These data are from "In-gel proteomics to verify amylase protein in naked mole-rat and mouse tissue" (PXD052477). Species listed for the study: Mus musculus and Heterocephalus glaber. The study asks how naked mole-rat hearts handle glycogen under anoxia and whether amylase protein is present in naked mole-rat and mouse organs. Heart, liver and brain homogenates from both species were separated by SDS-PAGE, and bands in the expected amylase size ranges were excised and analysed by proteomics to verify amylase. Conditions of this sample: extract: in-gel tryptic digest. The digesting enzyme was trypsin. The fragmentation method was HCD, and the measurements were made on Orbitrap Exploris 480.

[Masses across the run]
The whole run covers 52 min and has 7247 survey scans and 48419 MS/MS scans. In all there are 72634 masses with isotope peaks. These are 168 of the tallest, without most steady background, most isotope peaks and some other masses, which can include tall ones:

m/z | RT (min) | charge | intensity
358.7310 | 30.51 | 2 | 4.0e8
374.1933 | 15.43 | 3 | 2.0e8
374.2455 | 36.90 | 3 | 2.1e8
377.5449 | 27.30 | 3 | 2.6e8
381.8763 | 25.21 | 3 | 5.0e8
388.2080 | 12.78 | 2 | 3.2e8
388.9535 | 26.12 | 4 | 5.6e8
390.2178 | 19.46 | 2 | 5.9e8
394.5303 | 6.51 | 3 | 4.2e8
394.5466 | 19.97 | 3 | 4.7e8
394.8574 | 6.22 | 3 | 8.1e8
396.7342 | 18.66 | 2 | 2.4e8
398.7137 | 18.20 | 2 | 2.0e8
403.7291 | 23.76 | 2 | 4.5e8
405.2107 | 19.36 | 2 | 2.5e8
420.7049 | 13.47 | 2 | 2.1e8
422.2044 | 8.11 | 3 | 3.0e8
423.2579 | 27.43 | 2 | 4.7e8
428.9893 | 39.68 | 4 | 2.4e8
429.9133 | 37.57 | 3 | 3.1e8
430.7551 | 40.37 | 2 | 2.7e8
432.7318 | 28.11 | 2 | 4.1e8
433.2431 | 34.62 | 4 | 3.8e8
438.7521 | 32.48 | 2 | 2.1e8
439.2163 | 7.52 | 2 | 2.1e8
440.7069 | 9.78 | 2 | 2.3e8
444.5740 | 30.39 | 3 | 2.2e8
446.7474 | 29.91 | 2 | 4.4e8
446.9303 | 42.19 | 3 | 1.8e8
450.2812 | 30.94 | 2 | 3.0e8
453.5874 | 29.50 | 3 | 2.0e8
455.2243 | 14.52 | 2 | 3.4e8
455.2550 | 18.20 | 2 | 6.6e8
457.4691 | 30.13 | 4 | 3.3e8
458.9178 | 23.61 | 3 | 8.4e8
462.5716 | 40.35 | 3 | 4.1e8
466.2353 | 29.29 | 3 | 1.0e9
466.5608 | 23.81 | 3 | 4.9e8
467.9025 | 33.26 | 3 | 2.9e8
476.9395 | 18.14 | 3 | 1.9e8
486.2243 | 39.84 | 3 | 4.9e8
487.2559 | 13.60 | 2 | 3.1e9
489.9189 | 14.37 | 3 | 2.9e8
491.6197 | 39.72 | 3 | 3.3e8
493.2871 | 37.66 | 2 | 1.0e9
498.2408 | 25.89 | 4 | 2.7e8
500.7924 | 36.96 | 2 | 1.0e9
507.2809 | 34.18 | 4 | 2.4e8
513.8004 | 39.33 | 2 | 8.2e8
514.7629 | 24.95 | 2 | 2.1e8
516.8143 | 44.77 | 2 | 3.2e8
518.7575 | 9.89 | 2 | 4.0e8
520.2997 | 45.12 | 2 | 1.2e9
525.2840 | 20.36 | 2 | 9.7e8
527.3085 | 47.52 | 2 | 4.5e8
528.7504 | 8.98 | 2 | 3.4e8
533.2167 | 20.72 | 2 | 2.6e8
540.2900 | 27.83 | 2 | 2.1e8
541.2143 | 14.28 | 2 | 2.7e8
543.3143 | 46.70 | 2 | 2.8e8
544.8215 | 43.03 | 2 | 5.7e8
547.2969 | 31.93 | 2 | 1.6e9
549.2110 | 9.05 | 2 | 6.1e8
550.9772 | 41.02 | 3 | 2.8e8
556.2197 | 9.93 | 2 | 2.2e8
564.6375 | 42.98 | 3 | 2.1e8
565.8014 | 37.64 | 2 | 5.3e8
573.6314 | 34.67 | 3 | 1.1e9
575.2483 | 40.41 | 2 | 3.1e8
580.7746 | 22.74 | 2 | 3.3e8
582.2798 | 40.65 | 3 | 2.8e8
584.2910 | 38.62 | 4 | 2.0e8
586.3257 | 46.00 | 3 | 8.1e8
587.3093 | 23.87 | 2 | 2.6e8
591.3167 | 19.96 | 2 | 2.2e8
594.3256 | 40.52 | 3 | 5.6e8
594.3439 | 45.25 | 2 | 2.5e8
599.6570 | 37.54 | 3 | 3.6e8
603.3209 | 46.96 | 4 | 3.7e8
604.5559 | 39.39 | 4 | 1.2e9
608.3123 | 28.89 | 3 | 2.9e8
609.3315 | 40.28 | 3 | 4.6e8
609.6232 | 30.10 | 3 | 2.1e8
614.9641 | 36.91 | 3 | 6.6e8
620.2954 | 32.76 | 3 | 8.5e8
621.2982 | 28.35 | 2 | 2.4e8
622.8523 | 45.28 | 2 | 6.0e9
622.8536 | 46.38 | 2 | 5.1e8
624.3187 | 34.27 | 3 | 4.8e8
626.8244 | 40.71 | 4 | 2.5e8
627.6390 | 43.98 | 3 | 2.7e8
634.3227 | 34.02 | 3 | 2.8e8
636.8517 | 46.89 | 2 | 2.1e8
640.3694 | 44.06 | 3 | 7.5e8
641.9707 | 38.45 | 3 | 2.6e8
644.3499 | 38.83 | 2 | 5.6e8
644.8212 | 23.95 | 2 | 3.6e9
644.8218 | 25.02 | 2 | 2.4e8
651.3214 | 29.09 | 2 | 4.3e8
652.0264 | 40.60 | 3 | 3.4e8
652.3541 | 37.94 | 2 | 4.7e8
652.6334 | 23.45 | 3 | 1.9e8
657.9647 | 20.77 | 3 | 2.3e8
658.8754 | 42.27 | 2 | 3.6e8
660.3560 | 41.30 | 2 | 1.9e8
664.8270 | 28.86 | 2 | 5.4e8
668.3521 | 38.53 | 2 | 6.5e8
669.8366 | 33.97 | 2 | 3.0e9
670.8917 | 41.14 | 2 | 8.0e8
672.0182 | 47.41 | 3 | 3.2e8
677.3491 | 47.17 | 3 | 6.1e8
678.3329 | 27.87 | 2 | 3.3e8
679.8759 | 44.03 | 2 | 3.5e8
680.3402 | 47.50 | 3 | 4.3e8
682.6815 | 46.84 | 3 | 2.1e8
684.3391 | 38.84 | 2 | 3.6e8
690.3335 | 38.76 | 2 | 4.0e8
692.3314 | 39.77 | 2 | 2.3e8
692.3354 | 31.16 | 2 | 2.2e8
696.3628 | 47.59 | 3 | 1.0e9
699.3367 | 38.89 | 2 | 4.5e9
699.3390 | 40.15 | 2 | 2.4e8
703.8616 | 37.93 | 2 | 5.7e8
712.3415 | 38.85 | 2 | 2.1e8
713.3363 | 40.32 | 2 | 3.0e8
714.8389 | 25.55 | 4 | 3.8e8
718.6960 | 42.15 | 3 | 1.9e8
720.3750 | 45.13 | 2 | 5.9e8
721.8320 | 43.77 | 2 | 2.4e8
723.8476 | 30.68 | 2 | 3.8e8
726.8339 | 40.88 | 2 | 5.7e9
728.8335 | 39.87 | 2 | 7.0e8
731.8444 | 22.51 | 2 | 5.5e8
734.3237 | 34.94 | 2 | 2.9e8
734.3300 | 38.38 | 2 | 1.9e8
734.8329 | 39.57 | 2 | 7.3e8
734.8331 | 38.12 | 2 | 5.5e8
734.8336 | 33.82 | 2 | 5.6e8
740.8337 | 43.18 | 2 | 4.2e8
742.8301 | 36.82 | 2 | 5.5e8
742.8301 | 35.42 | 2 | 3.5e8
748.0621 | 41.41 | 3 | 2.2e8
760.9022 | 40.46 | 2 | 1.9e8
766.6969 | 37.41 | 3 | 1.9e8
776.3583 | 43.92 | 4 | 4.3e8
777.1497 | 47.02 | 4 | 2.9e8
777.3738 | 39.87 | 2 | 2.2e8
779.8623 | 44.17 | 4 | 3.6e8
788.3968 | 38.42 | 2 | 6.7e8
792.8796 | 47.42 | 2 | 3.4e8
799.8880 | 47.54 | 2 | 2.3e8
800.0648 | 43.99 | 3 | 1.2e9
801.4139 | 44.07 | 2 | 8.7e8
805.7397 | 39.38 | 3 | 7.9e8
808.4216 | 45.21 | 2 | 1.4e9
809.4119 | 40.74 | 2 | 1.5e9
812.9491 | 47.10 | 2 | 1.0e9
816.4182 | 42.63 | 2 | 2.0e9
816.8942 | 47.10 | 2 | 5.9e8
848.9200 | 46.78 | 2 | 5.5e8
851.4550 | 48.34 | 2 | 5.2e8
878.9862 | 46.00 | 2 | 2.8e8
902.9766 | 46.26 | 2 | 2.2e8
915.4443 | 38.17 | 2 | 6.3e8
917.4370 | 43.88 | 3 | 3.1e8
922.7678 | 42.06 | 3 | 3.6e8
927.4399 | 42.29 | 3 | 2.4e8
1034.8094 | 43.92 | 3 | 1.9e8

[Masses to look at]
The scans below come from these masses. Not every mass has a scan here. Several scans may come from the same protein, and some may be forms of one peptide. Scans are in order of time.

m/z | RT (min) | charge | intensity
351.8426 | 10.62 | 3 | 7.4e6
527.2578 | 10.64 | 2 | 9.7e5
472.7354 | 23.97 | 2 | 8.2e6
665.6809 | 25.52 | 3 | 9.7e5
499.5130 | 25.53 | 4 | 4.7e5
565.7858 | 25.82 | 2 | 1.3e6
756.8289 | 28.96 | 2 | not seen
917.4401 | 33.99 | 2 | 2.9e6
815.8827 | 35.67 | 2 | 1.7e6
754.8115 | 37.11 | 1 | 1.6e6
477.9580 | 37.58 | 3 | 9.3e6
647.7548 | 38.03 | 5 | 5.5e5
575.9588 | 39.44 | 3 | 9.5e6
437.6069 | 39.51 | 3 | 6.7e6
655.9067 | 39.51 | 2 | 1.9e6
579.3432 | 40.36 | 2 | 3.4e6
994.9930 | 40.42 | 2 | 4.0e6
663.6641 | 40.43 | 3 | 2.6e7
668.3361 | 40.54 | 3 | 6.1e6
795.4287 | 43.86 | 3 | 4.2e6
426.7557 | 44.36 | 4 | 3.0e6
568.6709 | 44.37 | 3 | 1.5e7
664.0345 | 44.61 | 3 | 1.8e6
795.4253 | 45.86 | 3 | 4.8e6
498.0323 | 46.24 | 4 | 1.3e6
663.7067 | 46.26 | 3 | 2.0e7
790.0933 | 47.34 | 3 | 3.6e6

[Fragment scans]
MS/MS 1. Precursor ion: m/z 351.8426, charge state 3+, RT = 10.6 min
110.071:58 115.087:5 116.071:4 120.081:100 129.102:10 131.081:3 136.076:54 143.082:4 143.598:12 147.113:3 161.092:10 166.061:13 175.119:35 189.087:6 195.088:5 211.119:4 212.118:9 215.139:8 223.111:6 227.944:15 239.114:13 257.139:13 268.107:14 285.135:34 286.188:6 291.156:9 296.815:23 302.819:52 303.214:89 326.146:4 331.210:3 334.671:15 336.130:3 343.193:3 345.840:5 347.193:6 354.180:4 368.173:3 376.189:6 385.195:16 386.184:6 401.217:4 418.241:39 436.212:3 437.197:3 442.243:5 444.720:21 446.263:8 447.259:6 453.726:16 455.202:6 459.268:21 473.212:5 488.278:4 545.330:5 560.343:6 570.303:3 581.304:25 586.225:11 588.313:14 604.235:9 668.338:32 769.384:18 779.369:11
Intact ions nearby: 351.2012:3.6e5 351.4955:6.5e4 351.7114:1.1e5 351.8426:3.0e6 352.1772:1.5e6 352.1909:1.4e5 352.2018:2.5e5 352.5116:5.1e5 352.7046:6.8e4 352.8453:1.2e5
Match: FHTSYDKR
Conf.: 99%
Source protein: Phosphatidylinositol 5-phosphate 4-kinase type-2 alpha (Pip4k2a, O70172, Mus musculus)
Labelled peaks: imm H at 110.071, imm F at 120.081, imm Y at 136.076, y2-NH3++ at 143.598, int(TS-CO) at 161.092, y1 at 175.119, int(TS) at 189.087, int(HT-CO) at 211.119, int(HT) at 239.114, a2 at 257.139, b2 at 285.135, y2-NH3 at 286.188, y4++ at 291.156, y7+++ at 302.819, y2 at 303.214, int(HTS) at 326.146, y5++ at 334.671, precursor-H2O+++ at 345.840, b3-H2O at 368.173, y6-H2O++ at 376.189, y6++ at 385.195, b3 at 386.184, y3-NH3 at 401.217, y3 at 418.241, y7-H2O++ at 444.720, y7++ at 453.726, b4-H2O at 455.202, b4 at 473.212, y4 at 581.304, y5 at 668.338, y6 at 769.384

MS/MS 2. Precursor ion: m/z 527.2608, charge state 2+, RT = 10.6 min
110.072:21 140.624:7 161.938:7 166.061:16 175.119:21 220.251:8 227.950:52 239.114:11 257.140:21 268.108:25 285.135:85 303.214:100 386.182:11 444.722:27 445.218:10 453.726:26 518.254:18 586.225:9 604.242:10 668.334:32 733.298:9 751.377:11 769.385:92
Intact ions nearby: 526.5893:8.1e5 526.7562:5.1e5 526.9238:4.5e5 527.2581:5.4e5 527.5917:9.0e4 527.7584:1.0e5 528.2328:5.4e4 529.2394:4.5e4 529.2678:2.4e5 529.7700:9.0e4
Same neutral mass as scan 1, in a different charge state and at about the same time. The peaks in common include that scan's b2, b3, y1, y2, y5, y6 and y7++.
Match: FHTSYDKR
Conf.: 99%
Source protein: Phosphatidylinositol 5-phosphate 4-kinase type-2 alpha (Pip4k2a, O70172, Mus musculus)
Labelled peaks: imm H at 110.072, y1 at 175.119, int(HT) at 239.114, a2 at 257.140, b2 at 285.135, y2 at 303.214, b3 at 386.182, y7-H2O++ at 444.722, y7++ at 453.726, precursor-H2O++ at 518.254, y5 at 668.334, b6-H2O at 733.298, y6-H2O at 751.377, y6 at 769.385

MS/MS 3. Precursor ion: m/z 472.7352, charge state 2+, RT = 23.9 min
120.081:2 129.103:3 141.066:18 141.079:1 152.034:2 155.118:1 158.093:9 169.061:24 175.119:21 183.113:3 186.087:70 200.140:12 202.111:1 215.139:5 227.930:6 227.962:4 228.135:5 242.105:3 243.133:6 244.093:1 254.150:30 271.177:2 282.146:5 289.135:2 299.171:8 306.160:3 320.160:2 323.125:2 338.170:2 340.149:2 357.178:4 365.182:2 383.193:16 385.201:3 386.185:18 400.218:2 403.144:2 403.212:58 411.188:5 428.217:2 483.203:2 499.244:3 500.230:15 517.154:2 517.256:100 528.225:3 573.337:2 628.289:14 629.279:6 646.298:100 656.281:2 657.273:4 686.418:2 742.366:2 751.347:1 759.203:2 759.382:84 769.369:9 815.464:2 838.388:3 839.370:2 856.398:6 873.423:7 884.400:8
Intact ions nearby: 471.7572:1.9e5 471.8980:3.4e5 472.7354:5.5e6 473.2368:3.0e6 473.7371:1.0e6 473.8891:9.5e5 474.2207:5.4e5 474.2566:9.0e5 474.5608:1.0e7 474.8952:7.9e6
Match: ANLENPMR
Conf.: 99%
Source protein: Pyruvate dehydrogenase protein X component, mitochondrial (Pdhx, Q8BKZ9, Mus musculus)
Labelled peaks: a2 at 158.093, b2-NH3 at 169.061, y1 at 175.119, b2 at 186.087, int(NL-CO) at 200.140, int(LE-CO) at 215.139, int(NL) at 228.135, int(LE) at 243.133, int(EN) at 244.093, a3 at 271.177, b3-NH3 at 282.146, y2-NH3 at 289.135, b3 at 299.171, y2 at 306.160, int(NLE) at 357.178, y3-H2O at 385.201, y3-NH3 at 386.185, a4 at 400.218, y3 at 403.212, b4-NH3 at 411.188, b4 at 428.217, y4-H2O at 499.244, y4-NH3 at 500.230, y4 at 517.256, y5-H2O at 628.289, y5 at 646.298, y6 at 759.382, y7-NH3 at 856.398, y7 at 873.423

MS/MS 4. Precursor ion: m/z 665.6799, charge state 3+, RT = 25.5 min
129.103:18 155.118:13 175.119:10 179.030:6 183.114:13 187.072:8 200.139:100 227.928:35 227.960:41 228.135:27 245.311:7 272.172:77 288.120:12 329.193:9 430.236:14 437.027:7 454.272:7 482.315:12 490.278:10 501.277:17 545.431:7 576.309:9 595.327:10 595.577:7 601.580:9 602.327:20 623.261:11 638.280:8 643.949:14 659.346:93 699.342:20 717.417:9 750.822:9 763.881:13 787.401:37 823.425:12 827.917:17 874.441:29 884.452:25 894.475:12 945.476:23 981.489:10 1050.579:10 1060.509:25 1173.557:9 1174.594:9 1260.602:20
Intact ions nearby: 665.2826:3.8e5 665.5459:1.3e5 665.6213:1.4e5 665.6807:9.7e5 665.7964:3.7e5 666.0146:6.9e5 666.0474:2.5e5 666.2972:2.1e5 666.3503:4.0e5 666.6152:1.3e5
Match: NILEKHSLDASQGTATGPR
Conf.: 99%
Source protein: Pyruvate dehydrogenase protein X component, mitochondrial (Pdhx, Q8BKZ9, Mus musculus)
Labelled peaks: y1 at 175.119, int(DA) at 187.072, a2 at 200.139, b2 at 228.135, y2 at 272.172, y3 at 329.193, y4 at 430.236, y5 at 501.277, y6 at 602.327, y7 at 659.346, y14++ at 699.342, y8 at 787.401, y16++ at 827.917, y9 at 874.441, y17++ at 884.452, y10 at 945.476, y11 at 1060.509, y13 at 1260.602

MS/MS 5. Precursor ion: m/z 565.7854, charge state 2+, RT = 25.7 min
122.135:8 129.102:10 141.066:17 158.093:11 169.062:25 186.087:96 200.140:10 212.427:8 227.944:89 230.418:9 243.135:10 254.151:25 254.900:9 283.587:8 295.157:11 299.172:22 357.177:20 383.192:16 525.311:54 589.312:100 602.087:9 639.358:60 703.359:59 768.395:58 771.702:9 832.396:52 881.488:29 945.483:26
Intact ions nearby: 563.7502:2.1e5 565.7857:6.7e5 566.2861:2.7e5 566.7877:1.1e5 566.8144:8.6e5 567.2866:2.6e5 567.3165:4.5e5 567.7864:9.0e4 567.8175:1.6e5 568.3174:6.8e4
Against scan 3, the neutral mass is about 186.10 Da heavier. The peaks in common include scan 3's b2 and b3. Moved by the same mass: that scan's y3 to 589.312 (y5 here), y4 to 703.359 (y6 here), y5 to 832.396 (y7 here), y6 to 945.483 (y8 here).
Match: ANLENPM(ox)RLG
Conf.: 90%
Source protein: Pyruvate dehydrogenase protein X component, mitochondrial (Pdhx, Q8BKZ9, Mus musculus)
Labelled peaks: a2 at 158.093, b2-NH3 at 169.062, b2 at 186.087, int(LE) at 243.135, y5++ at 295.157, b3 at 299.172, int(NLE) at 357.177, y5-CH4SO at 525.311, y5 at 589.312, y6-CH4SO at 639.358, y6 at 703.359, y7-CH4SO at 768.395, y7 at 832.396, y8-CH4SO at 881.488, y8 at 945.483

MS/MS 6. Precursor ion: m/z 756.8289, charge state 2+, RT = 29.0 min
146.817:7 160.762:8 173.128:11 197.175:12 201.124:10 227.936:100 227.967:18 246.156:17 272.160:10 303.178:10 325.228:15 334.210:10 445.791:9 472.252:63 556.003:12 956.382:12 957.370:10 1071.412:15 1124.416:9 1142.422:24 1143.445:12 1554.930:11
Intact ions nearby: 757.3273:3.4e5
Match: no reliable match

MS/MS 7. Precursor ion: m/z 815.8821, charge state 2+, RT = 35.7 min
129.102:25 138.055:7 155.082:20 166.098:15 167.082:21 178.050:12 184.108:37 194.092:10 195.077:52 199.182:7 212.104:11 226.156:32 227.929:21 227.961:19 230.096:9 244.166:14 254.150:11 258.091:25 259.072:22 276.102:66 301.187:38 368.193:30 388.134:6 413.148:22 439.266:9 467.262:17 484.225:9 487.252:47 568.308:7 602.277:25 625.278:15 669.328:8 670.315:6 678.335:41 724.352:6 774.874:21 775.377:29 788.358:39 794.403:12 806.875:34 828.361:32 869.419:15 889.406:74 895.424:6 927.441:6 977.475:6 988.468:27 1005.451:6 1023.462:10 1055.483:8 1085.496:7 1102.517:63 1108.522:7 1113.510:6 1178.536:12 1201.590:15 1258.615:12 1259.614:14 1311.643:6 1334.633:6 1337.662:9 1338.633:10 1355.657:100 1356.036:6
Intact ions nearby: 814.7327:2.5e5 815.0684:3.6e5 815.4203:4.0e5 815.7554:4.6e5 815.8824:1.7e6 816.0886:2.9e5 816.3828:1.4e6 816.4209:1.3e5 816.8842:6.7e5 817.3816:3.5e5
Match: QM(ox)PGVNVTWDGEGPK
Conf.: 99%
Source protein: Pyruvate dehydrogenase protein X component, mitochondrial (Pdhx, Q8BKZ9, Mus musculus)
Labelled peaks: y1-H2O at 129.102, int(PG) at 155.082, b2-CH4SO at 212.104, y2-H2O at 226.156, y2 at 244.166, int(PGV) at 254.150, b2-H2O at 258.091, b2-NH3 at 259.072, b2 at 276.102, y3 at 301.187, int(PGVN) at 368.193, b4-NH3 at 413.148, int(PGVNV) at 467.262, y5 at 487.252, int(PGVNVT) at 568.308, y6 at 602.277, b6-H2O at 625.278, y13-H2O++ at 669.328, y13++ at 678.335, b7-H2O at 724.352, y7 at 788.358, precursor-H2O++ at 806.875, y8 at 889.406, y9 at 988.468, y10-NH3 at 1085.496, y10 at 1102.517, y11 at 1201.590, y12 at 1258.615, y12 isotope at 1259.614, y13-H2O at 1337.662, y13-NH3 at 1338.633, y13 at 1355.657

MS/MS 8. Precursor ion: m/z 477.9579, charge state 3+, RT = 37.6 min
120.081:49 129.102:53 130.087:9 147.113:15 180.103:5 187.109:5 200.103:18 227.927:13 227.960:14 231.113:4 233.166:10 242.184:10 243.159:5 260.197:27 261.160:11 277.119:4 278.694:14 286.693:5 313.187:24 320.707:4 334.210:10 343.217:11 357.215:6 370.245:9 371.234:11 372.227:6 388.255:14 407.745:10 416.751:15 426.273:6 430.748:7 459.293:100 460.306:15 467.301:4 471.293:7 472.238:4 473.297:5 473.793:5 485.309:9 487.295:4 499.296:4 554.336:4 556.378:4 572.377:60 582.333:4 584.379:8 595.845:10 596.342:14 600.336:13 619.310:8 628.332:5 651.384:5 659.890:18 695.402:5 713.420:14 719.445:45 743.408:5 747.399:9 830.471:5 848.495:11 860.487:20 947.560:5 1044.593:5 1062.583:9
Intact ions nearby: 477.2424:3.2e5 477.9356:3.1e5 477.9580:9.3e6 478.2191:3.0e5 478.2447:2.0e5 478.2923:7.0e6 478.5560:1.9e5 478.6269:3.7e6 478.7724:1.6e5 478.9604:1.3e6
Match: LKKDVEFLAQLK
Conf.: 99%
Source protein: Phosphatidylinositol 5-phosphate 4-kinase type-2 alpha (Pip4k2a, O70172, Mus musculus)
Labelled peaks: imm F at 120.081, y1-H2O at 129.102, y1-NH3 at 130.087, y1 at 147.113, int(AQ) at 200.103, int(FL-CO) at 233.166, b2 at 242.184, b4++ at 243.159, y2 at 260.197, int(FL) at 261.160, int(EF) at 277.119, y5++ at 286.693, int(LAQ) at 313.187, b6++ at 357.215, y3-H2O at 370.245, y3-NH3 at 371.234, int(KKD) at 372.227, y3 at 388.255, int(LAQL) at 426.273, b7++ at 430.748, y4 at 459.293, b4-H2O at 467.301, int(KKDV) at 471.293, int(KDVE) at 472.238, b4 at 485.309, b8++ at 487.295, a5 at 556.378, y5 at 572.377, b5 at 584.379, y10++ at 595.845, y10++ isotope at 596.342, y11-NH3++ at 651.384, y11++ at 659.890, b6-H2O at 695.402, b6 at 713.420, y6 at 719.445, y7-H2O at 830.471, y7 at 848.495, b7 at 860.487, y8 at 947.560, y9 at 1062.583

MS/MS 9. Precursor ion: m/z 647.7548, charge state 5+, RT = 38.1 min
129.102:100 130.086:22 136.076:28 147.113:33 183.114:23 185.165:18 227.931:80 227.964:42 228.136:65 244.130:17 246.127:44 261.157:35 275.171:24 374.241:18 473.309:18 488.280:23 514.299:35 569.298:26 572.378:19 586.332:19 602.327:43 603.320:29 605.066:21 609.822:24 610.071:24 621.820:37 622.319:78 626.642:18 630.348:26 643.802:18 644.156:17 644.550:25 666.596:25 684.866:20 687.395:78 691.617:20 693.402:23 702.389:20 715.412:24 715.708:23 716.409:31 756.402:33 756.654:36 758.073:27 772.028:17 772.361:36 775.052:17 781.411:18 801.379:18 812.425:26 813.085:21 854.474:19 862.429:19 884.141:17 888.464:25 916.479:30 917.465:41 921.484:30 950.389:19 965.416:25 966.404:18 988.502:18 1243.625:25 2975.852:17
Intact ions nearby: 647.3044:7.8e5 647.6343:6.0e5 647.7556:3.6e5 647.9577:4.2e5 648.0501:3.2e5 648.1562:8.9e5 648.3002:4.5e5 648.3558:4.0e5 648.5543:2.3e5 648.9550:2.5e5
Match: unknown

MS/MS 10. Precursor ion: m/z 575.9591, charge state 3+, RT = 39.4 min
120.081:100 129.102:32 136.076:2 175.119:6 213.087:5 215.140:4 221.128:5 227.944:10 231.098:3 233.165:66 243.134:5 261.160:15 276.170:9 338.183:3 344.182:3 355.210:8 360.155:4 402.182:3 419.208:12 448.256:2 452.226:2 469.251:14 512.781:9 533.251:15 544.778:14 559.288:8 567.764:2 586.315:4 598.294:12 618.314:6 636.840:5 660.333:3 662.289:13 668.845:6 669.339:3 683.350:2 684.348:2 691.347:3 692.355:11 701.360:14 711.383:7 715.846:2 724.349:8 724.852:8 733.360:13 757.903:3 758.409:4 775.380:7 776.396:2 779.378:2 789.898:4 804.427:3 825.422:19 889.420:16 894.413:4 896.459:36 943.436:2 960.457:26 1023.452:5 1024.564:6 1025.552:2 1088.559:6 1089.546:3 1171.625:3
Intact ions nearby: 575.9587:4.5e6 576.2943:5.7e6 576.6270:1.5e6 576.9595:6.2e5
Match: FLETFKANLENPM(ox)R
Conf.: 99%
Source protein: Pyruvate dehydrogenase protein X component, mitochondrial (Pdhx, Q8BKZ9, Mus musculus)
Labelled peaks: imm F at 120.081, y1 at 175.119, int(ET-H2O) at 213.087, int(LE-CO) at 215.140, int(ET) at 231.098, a2 at 233.165, int(LE) at 243.134, b2 at 261.160, int(FK) at 276.170, int(LET) at 344.182, y3-CH4SO at 355.210, y3-NH3 at 402.182, y3 at 419.208, int(TFKA) at 448.256, y4-CH4SO at 469.251, y9-CH4SO++ at 512.781, y4 at 533.251, y9++ at 544.778, y10-CH4SO++ at 586.315, y5-CH4SO at 598.294, y10++ at 618.314, y11-CH4SO++ at 636.840, y5 at 662.289, y11++ at 668.845, y12-CH4SO++ at 701.360, y6-CH4SO at 711.383, y12-H2O++ at 724.349, y12-NH3++ at 724.852, y12++ at 733.360, y13-CH4SO++ at 757.903, y13-CH4SO++ isotope at 758.409, y6 at 775.380, y13++ at 789.898, y7-CH4SO at 825.422, y7 at 889.420, y8-CH4SO at 896.459, y8-NH3 at 943.436, y8 at 960.457, y9 at 1088.559, y10-CH4SO at 1171.625

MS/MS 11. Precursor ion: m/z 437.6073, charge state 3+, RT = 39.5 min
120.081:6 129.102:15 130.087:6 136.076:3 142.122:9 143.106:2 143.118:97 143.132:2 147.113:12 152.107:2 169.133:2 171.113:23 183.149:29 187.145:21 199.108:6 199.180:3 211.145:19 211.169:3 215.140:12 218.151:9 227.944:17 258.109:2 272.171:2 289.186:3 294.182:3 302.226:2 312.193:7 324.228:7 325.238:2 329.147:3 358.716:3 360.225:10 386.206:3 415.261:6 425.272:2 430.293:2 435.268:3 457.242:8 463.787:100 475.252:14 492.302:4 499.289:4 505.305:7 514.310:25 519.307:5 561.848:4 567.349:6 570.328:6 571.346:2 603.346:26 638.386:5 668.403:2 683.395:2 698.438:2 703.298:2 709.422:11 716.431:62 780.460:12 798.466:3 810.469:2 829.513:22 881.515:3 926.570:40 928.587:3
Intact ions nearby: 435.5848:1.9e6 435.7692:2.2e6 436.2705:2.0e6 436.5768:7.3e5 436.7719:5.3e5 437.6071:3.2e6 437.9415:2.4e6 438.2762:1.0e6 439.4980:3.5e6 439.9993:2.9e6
Match: GLITPIIKDAAAK
Conf.: 99%
Source protein: Pyruvate dehydrogenase protein X component, mitochondrial (Pdhx, Q8BKZ9, Mus musculus)
Labelled peaks: y1-H2O at 129.102, y1-NH3 at 130.087, a2 at 143.118, y1 at 147.113, b2 at 171.113, int(PI-CO) at 183.149, int(IT-CO) at 187.145, int(TP) at 199.108, int(PI) at 211.145, int(IT) at 215.140, y2 at 218.151, int(DAA) at 258.109, y3 at 289.186, int(ITP-H2O) at 294.182, int(ITP) at 312.193, int(PII) at 324.228, int(DAAA) at 329.147, y7++ at 358.716, y4 at 360.225, int(KDAA) at 386.206, y8++ at 415.261, y5-H2O at 457.242, y9++ at 463.787, y5 at 475.252, y10-H2O++ at 505.305, y10++ at 514.310, y11-H2O++ at 561.848, int(PIIKD) at 567.349, y6 at 603.346, int(PIIKDA) at 638.386, y7 at 716.431, y8 at 829.513, y9 at 926.570

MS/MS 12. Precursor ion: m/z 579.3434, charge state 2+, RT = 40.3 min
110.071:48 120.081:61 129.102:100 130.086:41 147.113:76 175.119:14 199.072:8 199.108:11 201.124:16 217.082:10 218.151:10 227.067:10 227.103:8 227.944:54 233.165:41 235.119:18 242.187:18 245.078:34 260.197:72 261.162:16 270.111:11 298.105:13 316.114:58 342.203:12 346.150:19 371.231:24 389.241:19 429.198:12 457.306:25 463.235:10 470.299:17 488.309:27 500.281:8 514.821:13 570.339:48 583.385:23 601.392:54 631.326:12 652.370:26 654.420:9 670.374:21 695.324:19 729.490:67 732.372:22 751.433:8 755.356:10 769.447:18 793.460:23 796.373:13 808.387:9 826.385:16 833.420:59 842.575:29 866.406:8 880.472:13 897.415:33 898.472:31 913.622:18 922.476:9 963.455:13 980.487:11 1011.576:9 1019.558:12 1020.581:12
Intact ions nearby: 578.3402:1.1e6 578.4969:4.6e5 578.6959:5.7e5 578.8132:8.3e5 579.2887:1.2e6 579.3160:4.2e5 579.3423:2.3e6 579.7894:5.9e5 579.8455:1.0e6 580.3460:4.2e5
Match: EDALKLVELK
Conf.: 99%
Source protein: Pyruvate dehydrogenase protein X component, mitochondrial (Pdhx, Q8BKZ9, Mus musculus)
Labelled peaks: y1-H2O at 129.102, y1-NH3 at 130.086, y1 at 147.113, a2 at 217.082, b2-H2O at 227.067, y2-H2O at 242.187, b2 at 245.078, y2 at 260.197, b3-H2O at 298.105, b3 at 316.114, int(LVE) at 342.203, y3-H2O at 371.231, y3 at 389.241, b4 at 429.198, y8++ at 457.306, y4-H2O at 470.299, y4 at 488.309, y9++ at 514.821, precursor-H2O++ at 570.339, y5-H2O at 583.385, y5 at 601.392, b6-H2O at 652.370, b6 at 670.374, y6 at 729.490, b7-H2O at 751.433, b7 at 769.447, y7 at 842.575, b8-H2O at 880.472, b9 at 1011.576

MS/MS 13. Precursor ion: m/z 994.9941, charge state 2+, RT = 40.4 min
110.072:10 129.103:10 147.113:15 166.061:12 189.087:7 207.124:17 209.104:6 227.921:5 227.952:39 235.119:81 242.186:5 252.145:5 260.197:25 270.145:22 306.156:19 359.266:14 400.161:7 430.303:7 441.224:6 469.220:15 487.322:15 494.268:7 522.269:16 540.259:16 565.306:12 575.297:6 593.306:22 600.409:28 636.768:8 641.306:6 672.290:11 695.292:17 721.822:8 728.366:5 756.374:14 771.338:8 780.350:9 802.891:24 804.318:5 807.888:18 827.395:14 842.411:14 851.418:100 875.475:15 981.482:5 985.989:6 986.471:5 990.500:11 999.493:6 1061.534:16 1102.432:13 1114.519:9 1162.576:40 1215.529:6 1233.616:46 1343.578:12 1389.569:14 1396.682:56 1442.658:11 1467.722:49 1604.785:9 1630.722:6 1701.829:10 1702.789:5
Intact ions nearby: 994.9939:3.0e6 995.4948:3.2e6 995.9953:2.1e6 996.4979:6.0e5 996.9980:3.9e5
Match: STVPHAYATADC(cam)DLGAVLK
Conf.: 99%
Source protein: Pyruvate dehydrogenase protein X component, mitochondrial (Pdhx, Q8BKZ9, Mus musculus)
Labelled peaks: imm H at 110.072, y1-H2O at 129.103, y1 at 147.113, b2 at 189.087, int(PH-CO) at 207.124, int(HA) at 209.104, int(PH) at 235.119, y2-H2O at 242.186, y2 at 260.197, b3-H2O at 270.145, int(PHA) at 306.156, y3 at 359.266, y4 at 430.303, int(PHAY) at 469.220, y5 at 487.322, b5 at 522.269, int(PHAYA) at 540.259, b6-H2O at 575.297, b6 at 593.306, y6 at 600.409, int(PHAYAT) at 641.306, b13++ at 695.292, b7 at 756.374, b15-H2O++ at 771.338, b15++ at 780.350, y15++ at 802.891, y16-H2O++ at 842.411, y16++ at 851.418, y8 at 875.475, b10-H2O at 981.482, precursor-H2O++ at 985.989, precursor-NH3++ at 986.471, y9 at 990.500, b10 at 999.493, y10 at 1061.534, b11 at 1114.519, y11 at 1162.576, y12 at 1233.616, b13 at 1389.569, y13 at 1396.682, y14 at 1467.722, y15 at 1604.785, b16 at 1630.722, y16 at 1701.829

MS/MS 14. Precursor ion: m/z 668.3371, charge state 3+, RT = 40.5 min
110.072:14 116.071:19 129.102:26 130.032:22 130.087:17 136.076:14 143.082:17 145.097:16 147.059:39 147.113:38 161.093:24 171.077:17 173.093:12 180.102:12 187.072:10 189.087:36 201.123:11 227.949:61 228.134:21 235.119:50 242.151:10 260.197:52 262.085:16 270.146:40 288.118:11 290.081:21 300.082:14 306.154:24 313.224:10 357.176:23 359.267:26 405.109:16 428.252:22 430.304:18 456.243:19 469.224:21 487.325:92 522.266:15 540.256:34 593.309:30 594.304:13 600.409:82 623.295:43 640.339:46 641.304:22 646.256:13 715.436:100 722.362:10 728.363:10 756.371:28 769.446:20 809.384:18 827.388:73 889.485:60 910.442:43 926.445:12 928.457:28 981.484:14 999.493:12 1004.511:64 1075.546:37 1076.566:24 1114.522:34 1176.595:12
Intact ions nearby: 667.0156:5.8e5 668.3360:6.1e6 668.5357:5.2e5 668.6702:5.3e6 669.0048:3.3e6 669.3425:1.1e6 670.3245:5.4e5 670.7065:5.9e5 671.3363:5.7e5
Compared with scan 13, the neutral mass is about 14.02 Da heavier. Shared peaks include that scan's b10, b11, y1, y2, y3, y4, y5 and y6. Moved by the same mass: scan 13's y8 to 889.485, y9 to 1004.511, y10 to 1075.546, y11 to 1176.595.
Match: STVPHAYATADC(pam)DLGAVLK
Conf.: 90%
Source protein: Pyruvate dehydrogenase protein X component, mitochondrial (Pdhx, Q8BKZ9, Mus musculus)
Labelled peaks: imm H at 110.072, y1-H2O at 129.102, y1-NH3 at 130.087, imm Y at 136.076, int(AT-CO) at 145.097, y1 at 147.113, a2 at 161.093, b2-H2O at 171.077, int(AT) at 173.093, int(AD) at 187.072, b2 at 189.087, int(TV) at 201.123, int(GAV) at 228.134, int(PH) at 235.119, int(LGA) at 242.151, y2 at 260.197, int(DC(pam)-CO) at 262.085, b3-H2O at 270.146, int(TAD) at 288.118, int(DC(pam)) at 290.081, int(PHA) at 306.154, int(DLGA) at 357.176, y3 at 359.267, int(DC(pam)D) at 405.109, y4 at 430.304, int(PHAY) at 469.224, y5 at 487.325, b5 at 522.266, int(PHAYA) at 540.256, b6 at 593.309, y6 at 600.409, int(PHAYAT) at 641.304, y7 at 715.436, b7 at 756.371, y8 at 889.485, b9-H2O at 910.442, b9 at 928.457, b10-H2O at 981.484, b10 at 999.493, y9 at 1004.511, y10 at 1075.546, b11 at 1114.522, y11 at 1176.595

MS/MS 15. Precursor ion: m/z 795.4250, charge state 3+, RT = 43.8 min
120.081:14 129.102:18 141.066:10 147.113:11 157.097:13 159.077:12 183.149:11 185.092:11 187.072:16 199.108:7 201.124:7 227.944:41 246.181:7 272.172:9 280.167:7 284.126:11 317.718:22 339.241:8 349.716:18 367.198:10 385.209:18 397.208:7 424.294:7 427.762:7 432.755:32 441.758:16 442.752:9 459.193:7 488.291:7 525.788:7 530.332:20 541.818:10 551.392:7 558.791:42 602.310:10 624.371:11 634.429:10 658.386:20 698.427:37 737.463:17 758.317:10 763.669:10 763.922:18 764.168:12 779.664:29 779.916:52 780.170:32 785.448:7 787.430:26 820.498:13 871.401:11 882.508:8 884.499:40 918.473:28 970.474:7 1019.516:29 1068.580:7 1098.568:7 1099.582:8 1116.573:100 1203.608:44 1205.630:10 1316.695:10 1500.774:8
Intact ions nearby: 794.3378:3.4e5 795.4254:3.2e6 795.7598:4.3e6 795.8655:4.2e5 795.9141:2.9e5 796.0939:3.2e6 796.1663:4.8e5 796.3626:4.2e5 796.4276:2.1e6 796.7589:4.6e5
Match: ADPIKVLM(ox)PSLSPTMEQGNIVK
Conf.: 99%
Source protein: Pyruvate dehydrogenase protein X component, mitochondrial (Pdhx, Q8BKZ9, Mus musculus)
Labelled peaks: y1-H2O at 129.102, y1 at 147.113, int(PS-CO) at 157.097, a2 at 159.077, int(PS) at 185.092, b2 at 187.072, int(PT) at 199.108, int(SL) at 201.124, y2 at 246.181, b3 at 284.126, int(PIK) at 339.241, y7-H2O++ at 385.209, b4 at 397.208, b8++ at 442.752, int(PTME) at 459.193, int(KVLM(ox)) at 488.291, b10-H2O++ at 525.788, y5 at 530.332, int(PIKVL) at 551.392, y10++ at 558.791, y11++ at 602.310, b6 at 624.371, y6 at 658.386, int(PIKVLM(ox)) at 698.427, b7 at 737.463, y7 at 787.430, b8-CH4SO at 820.498, b8 at 884.499, y8 at 918.473, y9 at 1019.516, b10 at 1068.580, y10-H2O at 1098.568, y10 at 1116.573, y11 at 1203.608, y12 at 1316.695, y14 at 1500.774

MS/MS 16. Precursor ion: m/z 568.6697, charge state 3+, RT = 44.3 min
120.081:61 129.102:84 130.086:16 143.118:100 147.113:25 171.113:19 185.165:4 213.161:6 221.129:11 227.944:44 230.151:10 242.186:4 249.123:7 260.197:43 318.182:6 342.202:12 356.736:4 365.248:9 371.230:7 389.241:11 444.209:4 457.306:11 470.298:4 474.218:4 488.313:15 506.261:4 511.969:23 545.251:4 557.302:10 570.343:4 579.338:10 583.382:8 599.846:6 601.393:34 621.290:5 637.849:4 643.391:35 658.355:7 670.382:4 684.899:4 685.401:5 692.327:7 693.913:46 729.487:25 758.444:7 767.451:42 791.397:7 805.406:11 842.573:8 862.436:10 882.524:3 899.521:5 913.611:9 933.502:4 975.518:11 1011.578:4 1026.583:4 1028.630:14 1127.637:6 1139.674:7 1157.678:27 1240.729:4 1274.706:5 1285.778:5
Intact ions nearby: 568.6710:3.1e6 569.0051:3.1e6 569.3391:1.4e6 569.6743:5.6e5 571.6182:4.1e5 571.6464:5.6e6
Against scan 12, this peptide measures about 546.32 Da heavier. The peaks in common include scan 12's y1, y2, y3, y4, y5, y6, y7 and y8++. Shifted by that mass: that scan's b2 to 791.397 (b7 here), b3 to 862.436 (b8 here), b4 to 975.518 (b9 here).
Match: GIFTKEDALKLVELK
Conf.: 99%
Source protein: Pyruvate dehydrogenase protein X component, mitochondrial (Pdhx, Q8BKZ9, Mus musculus)
Labelled peaks: imm F at 120.081, y1-H2O at 129.102, y1-NH3 at 130.086, a2 at 143.118, y1 at 147.113, b2 at 171.113, int(LV-CO) at 185.165, int(LV) at 213.161, int(FT-CO) at 221.129, int(TK) at 230.151, y2-H2O at 242.186, int(FT) at 249.123, y2 at 260.197, b3 at 318.182, int(LVE) at 342.202, y6-NH3++ at 356.736, y6++ at 365.248, y3-H2O at 371.230, y3 at 389.241, int(KEDA) at 444.209, y8++ at 457.306, y4-H2O at 470.298, int(TKED) at 474.218, y4 at 488.313, int(FTKE) at 506.261, y13+++ at 511.969, y10-H2O++ at 570.343, y10++ at 579.338, y5-H2O at 583.382, b11-H2O++ at 599.846, y5 at 601.393, y11++ at 643.391, b6-H2O at 658.355, y12-NH3++ at 685.401, y12++ at 693.913, y6 at 729.487, y13-H2O++ at 758.444, y13++ at 767.451, b7 at 791.397, y7 at 842.573, b8 at 862.436, y8 at 913.611, b9 at 975.518, y9 at 1028.630, y10-H2O at 1139.674, y10 at 1157.678, y11 at 1285.778

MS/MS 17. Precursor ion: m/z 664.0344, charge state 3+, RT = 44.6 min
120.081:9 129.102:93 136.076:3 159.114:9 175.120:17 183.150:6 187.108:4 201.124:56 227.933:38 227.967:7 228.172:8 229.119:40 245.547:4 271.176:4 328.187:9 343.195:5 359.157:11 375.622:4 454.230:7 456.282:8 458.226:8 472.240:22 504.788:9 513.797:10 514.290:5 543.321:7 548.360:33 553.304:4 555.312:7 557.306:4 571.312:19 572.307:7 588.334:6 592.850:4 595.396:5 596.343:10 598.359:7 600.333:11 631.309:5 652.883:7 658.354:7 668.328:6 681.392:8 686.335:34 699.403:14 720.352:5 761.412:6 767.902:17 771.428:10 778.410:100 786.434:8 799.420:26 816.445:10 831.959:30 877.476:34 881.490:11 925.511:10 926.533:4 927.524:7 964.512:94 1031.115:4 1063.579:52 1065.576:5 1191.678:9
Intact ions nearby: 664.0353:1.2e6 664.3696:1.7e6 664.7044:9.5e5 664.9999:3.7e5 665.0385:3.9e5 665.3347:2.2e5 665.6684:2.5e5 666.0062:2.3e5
Match: DLVKDDIKVSVN(deam)DFIIR
Conf.: 95%
Source protein: Pyruvate dehydrogenase protein X component, mitochondrial (Pdhx, Q8BKZ9, Mus musculus)
Labelled peaks: imm F at 120.081, int(VS-CO) at 159.114, y1 at 175.120, int(VS) at 187.108, a2 at 201.124, int(VK) at 228.172, b2 at 229.119, y2-NH3 at 271.176, b3 at 328.187, int(VKD) at 343.195, int(KDD) at 359.157, b4 at 456.282, int(VKDD) at 458.226, int(KDDI) at 472.240, b9-H2O++ at 504.788, b9++ at 513.797, y4 at 548.360, b5-H2O at 553.304, b10++ at 557.306, b5 at 571.312, y10++ at 596.343, y11++ at 652.883, precursor-NH3+++ at 658.354, b6-H2O at 668.328, b6 at 686.335, y13++ at 767.902, a7 at 771.428, y6 at 778.410, b7 at 799.420, y14++ at 831.959, y7 at 877.476, y15++ at 881.490, b8 at 927.524, y8 at 964.512, y9 at 1063.579, y10 at 1191.678

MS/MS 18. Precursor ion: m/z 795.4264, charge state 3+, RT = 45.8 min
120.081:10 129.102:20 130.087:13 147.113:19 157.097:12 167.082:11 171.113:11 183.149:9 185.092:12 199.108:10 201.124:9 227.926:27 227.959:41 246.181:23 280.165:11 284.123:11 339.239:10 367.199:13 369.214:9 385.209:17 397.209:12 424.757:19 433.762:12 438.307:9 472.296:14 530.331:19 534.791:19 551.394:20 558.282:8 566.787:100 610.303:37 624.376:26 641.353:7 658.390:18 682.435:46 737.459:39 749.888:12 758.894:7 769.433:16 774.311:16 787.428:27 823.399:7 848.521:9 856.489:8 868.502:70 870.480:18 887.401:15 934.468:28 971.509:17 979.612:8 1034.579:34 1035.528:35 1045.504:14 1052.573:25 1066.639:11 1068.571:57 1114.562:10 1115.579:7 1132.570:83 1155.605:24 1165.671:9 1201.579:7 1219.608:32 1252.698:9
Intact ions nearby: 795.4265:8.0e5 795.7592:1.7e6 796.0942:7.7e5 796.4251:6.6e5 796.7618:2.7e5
Same precursor as scan 15, but 2 min later. A modification may sit on another residue here, which would move the fragments between the two sites. Recurring here: that scan's b4, b6, b7, y1, y2, y5, y6 and y7.
Match: ADPIKVLMPSLSPTM(ox)EQGNIVK
Conf.: 99%
Source protein: Pyruvate dehydrogenase protein X component, mitochondrial (Pdhx, Q8BKZ9, Mus musculus)
Labelled peaks: y1-H2O at 129.102, y1-NH3 at 130.087, y1 at 147.113, int(PS-CO) at 157.097, int(PS-H2O) at 167.082, int(PT-CO) at 171.113, int(PS) at 185.092, int(PT) at 199.108, int(SL) at 201.124, y2 at 246.181, b3 at 284.123, int(PIK) at 339.239, a4 at 369.214, y7-H2O++ at 385.209, b4 at 397.209, int(PIKV) at 438.307, int(KVLM) at 472.296, y5 at 530.331, y10-CH4SO++ at 534.791, int(PIKVL) at 551.394, y10-NH3++ at 558.282, y10++ at 566.787, y11++ at 610.303, b6 at 624.376, y6-NH3 at 641.353, y6 at 658.390, int(PIKVLM) at 682.435, b7 at 737.459, y14-H2O++ at 749.888, y14++ at 758.894, y7-H2O at 769.433, y7 at 787.428, b8 at 868.502, y8 at 934.468, b10-H2O at 1034.579, y9 at 1035.528, b10 at 1052.573, y10-CH4SO at 1068.571, y10-H2O at 1114.562, y10 at 1132.570, y11-CH4SO at 1155.605, b11 at 1165.671, y11-H2O at 1201.579, y11 at 1219.608, b12 at 1252.698

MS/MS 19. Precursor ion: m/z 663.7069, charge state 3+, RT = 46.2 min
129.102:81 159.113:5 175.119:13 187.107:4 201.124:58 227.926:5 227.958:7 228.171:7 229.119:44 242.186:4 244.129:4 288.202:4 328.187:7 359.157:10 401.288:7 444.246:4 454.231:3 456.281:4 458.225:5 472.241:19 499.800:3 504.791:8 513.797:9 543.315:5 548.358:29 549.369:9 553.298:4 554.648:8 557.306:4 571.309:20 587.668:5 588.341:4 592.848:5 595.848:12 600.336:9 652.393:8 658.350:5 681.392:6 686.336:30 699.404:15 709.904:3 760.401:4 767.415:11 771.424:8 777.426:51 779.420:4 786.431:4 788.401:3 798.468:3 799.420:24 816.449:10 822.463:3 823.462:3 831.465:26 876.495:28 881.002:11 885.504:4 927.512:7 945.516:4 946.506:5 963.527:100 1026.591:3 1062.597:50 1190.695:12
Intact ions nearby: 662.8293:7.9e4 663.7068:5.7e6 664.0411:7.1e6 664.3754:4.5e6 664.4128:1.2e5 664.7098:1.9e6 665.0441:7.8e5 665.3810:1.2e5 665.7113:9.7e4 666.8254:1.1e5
Relative to scan 17, this peptide measures about 0.98 Da lighter. Shared peaks include scan 17's b4, b5, b6, b7, b8, b9++, y1 and y4. Moved by the same mass: scan 17's y6 to 777.426, y7 to 876.495, y8 to 963.527, y9 to 1062.597, y10 to 1190.695.
Match: DLVKDDIKVSVNDFIIR
Conf.: 99%
Source protein: Pyruvate dehydrogenase protein X component, mitochondrial (Pdhx, Q8BKZ9, Mus musculus)
Labelled peaks: int(VS-CO) at 159.113, y1 at 175.119, int(VS) at 187.107, a2 at 201.124, int(VK) at 228.171, b2 at 229.119, int(IK) at 242.186, int(KD) at 244.129, y2 at 288.202, b3 at 328.187, int(KDD) at 359.157, y3 at 401.288, b4 at 456.281, int(VKDD) at 458.225, int(KDDI) at 472.241, b9-H2O++ at 504.791, b9++ at 513.797, a5 at 543.315, y4 at 548.358, b5-H2O at 553.298, y14+++ at 554.648, b5 at 571.309, y15+++ at 587.668, y10++ at 595.848, y11++ at 652.393, b6 at 686.336, y12++ at 709.904, y6-NH3 at 760.401, y13++ at 767.415, a7 at 771.424, y6 at 777.426, b7 at 799.420, y14-H2O++ at 822.463, y14++ at 831.465, y7 at 876.495, y15++ at 881.002, b8 at 927.512, y8-H2O at 945.516, y8-NH3 at 946.506, y8 at 963.527, b9 at 1026.591, y9 at 1062.597, y10 at 1190.695

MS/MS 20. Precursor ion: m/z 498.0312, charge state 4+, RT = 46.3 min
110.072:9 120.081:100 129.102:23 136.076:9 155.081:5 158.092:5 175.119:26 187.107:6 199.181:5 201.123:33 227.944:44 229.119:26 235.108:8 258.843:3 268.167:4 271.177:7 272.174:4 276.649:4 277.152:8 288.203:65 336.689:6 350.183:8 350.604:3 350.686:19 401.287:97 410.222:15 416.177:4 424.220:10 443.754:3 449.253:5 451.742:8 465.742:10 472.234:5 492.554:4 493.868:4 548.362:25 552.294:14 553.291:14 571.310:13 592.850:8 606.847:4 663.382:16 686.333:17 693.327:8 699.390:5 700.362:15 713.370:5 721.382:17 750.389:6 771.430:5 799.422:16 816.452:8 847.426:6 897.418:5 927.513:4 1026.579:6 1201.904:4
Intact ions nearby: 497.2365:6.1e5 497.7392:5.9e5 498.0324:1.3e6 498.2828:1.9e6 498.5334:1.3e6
The same neutral mass as scan 19, at another charge and at about the same time. Shared peaks include that scan's b6, b7, b8, b9, y1, y2, y3 and y4.
Match: DLVKDDIKVSVNDFIIR
Conf.: 99%
Source protein: Pyruvate dehydrogenase protein X component, mitochondrial (Pdhx, Q8BKZ9, Mus musculus)
Labelled peaks: imm F at 120.081, y1-NH3 at 158.092, y1 at 175.119, int(VS) at 187.107, a2 at 201.123, b2 at 229.119, y2-NH3 at 271.177, b5-H2O++ at 277.152, y2 at 288.203, y3 at 401.287, int(SVND) at 416.177, y4 at 548.362, b5 at 571.310, b11++ at 606.847, y5 at 663.382, b6 at 686.333, b13++ at 721.382, a7 at 771.430, b7 at 799.422, b8 at 927.513, b9 at 1026.579

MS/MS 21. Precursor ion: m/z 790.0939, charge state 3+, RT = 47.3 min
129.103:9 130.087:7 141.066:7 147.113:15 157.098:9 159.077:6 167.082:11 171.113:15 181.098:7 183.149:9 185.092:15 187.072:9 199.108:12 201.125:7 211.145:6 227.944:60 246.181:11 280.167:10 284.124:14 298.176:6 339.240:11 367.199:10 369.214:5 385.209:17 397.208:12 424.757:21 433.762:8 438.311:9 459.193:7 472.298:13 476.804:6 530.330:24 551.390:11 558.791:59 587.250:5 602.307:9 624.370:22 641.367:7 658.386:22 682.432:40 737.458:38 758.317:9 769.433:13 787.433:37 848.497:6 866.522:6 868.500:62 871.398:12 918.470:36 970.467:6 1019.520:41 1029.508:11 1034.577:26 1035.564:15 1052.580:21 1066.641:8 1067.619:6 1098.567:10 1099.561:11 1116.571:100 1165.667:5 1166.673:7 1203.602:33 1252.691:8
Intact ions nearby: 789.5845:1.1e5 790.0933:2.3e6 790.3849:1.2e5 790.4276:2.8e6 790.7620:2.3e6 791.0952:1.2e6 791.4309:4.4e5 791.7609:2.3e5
Against scan 15, this peptide measures about 15.99 Da lighter. The peaks in common include that scan's y6, y7, y8, y9, y10, y10++, y11 and y11++. Moved by the same mass: scan 15's b8 to 868.500, b10 to 1052.580.
Match: ADPIKVLMPSLSPTMEQGNIVK
Conf.: 99%
Source protein: Pyruvate dehydrogenase protein X component, mitochondrial (Pdhx, Q8BKZ9, Mus musculus)
Labelled peaks: y1-H2O at 129.103, y1-NH3 at 130.087, y1 at 147.113, int(PS-CO) at 157.098, a2 at 159.077, int(PS-H2O) at 167.082, int(PT-CO) at 171.113, int(PT-H2O) at 181.098, int(PI-CO) at 183.149, int(PS) at 185.092, b2 at 187.072, int(PT) at 199.108, int(SL) at 201.125, int(PI) at 211.145, y2 at 246.181, int(PSL-H2O) at 280.167, b3 at 284.124, int(PSL) at 298.176, int(PIK) at 339.240, a4 at 369.214, int(PSLS) at 385.209, b4 at 397.208, int(PIKV) at 438.311, int(PTME) at 459.193, int(KVLM) at 472.298, y5 at 530.330, int(PIKVL) at 551.390, y10++ at 558.791, int(PTMEQ) at 587.250, y11++ at 602.307, b6 at 624.370, y6-NH3 at 641.367, y6 at 658.386, int(PIKVLM) at 682.432, b7 at 737.458, y7 at 787.433, b8 at 868.500, y8 at 918.470, y9 at 1019.520, b10-H2O at 1034.577, b10-NH3 at 1035.564, b10 at 1052.580, y10-H2O at 1098.567, y10-H2O isotope at 1099.561, y10 at 1116.571, b11 at 1165.667, b11 isotope at 1166.673, y11 at 1203.602, b12 at 1252.691

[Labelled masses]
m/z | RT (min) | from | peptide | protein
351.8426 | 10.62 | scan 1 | FHTSYDKR | Pip4k2a
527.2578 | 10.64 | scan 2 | FHTSYDKR | Pip4k2a
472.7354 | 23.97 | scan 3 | ANLENPMR | Pdhx
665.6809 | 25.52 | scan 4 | NILEKHSLDASQGTATGPR | Pdhx
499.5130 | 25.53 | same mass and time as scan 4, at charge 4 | NILEKHSLDASQGTATGPR | Pdhx
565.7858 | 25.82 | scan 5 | ANLENPM(ox)RLG | Pdhx
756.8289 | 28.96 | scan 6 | unlabelled | -
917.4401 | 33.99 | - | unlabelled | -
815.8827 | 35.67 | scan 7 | QM(ox)PGVNVTWDGEGPK | Pdhx
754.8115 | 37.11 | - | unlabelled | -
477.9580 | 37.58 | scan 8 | LKKDVEFLAQLK | Pip4k2a
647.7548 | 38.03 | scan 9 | unlabelled | -
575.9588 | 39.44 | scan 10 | FLETFKANLENPM(ox)R | Pdhx
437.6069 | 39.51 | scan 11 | GLITPIIKDAAAK | Pdhx
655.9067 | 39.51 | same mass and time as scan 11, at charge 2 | GLITPIIKDAAAK | Pdhx
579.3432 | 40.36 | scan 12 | EDALKLVELK | Pdhx
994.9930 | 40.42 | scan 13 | STVPHAYATADC(cam)DLGAVLK | Pdhx
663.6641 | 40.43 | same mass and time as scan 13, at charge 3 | STVPHAYATADC(cam)DLGAVLK | Pdhx
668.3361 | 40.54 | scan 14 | STVPHAYATADC(pam)DLGAVLK | Pdhx
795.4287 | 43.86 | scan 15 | ADPIKVLM(ox)PSLSPTMEQGNIVK | Pdhx
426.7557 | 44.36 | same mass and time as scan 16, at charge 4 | GIFTKEDALKLVELK | Pdhx
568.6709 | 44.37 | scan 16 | GIFTKEDALKLVELK | Pdhx
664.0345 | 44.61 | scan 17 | DLVKDDIKVSVN(deam)DFIIR | Pdhx
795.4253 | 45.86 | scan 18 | ADPIKVLMPSLSPTM(ox)EQGNIVK | Pdhx
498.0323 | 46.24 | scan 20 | DLVKDDIKVSVNDFIIR | Pdhx
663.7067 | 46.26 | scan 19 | DLVKDDIKVSVNDFIIR | Pdhx
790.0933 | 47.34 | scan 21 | ADPIKVLMPSLSPTMEQGNIVK | Pdhx

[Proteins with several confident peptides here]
- Scans 1, 2 and 8: 2 peptides of Phosphatidylinositol 5-phosphate 4-kinase type-2 alpha (Pip4k2a, O70172, Mus musculus). These scans cover residues 134-141 and 259-270 of its 405 residues.
- Scans 3, 4, 5, 7, 10, 11, 12, 13, 14, 15, 16, 17, 18, 19, 20 and 21: 11 peptides of Pyruvate dehydrogenase protein X component, mitochondrial (Pdhx, Q8BKZ9, Mus musculus). These scans cover residues 54-75, 190-223, 296-314, 318-334, 342-356, 372-384 and 486-501 of its 501 residues.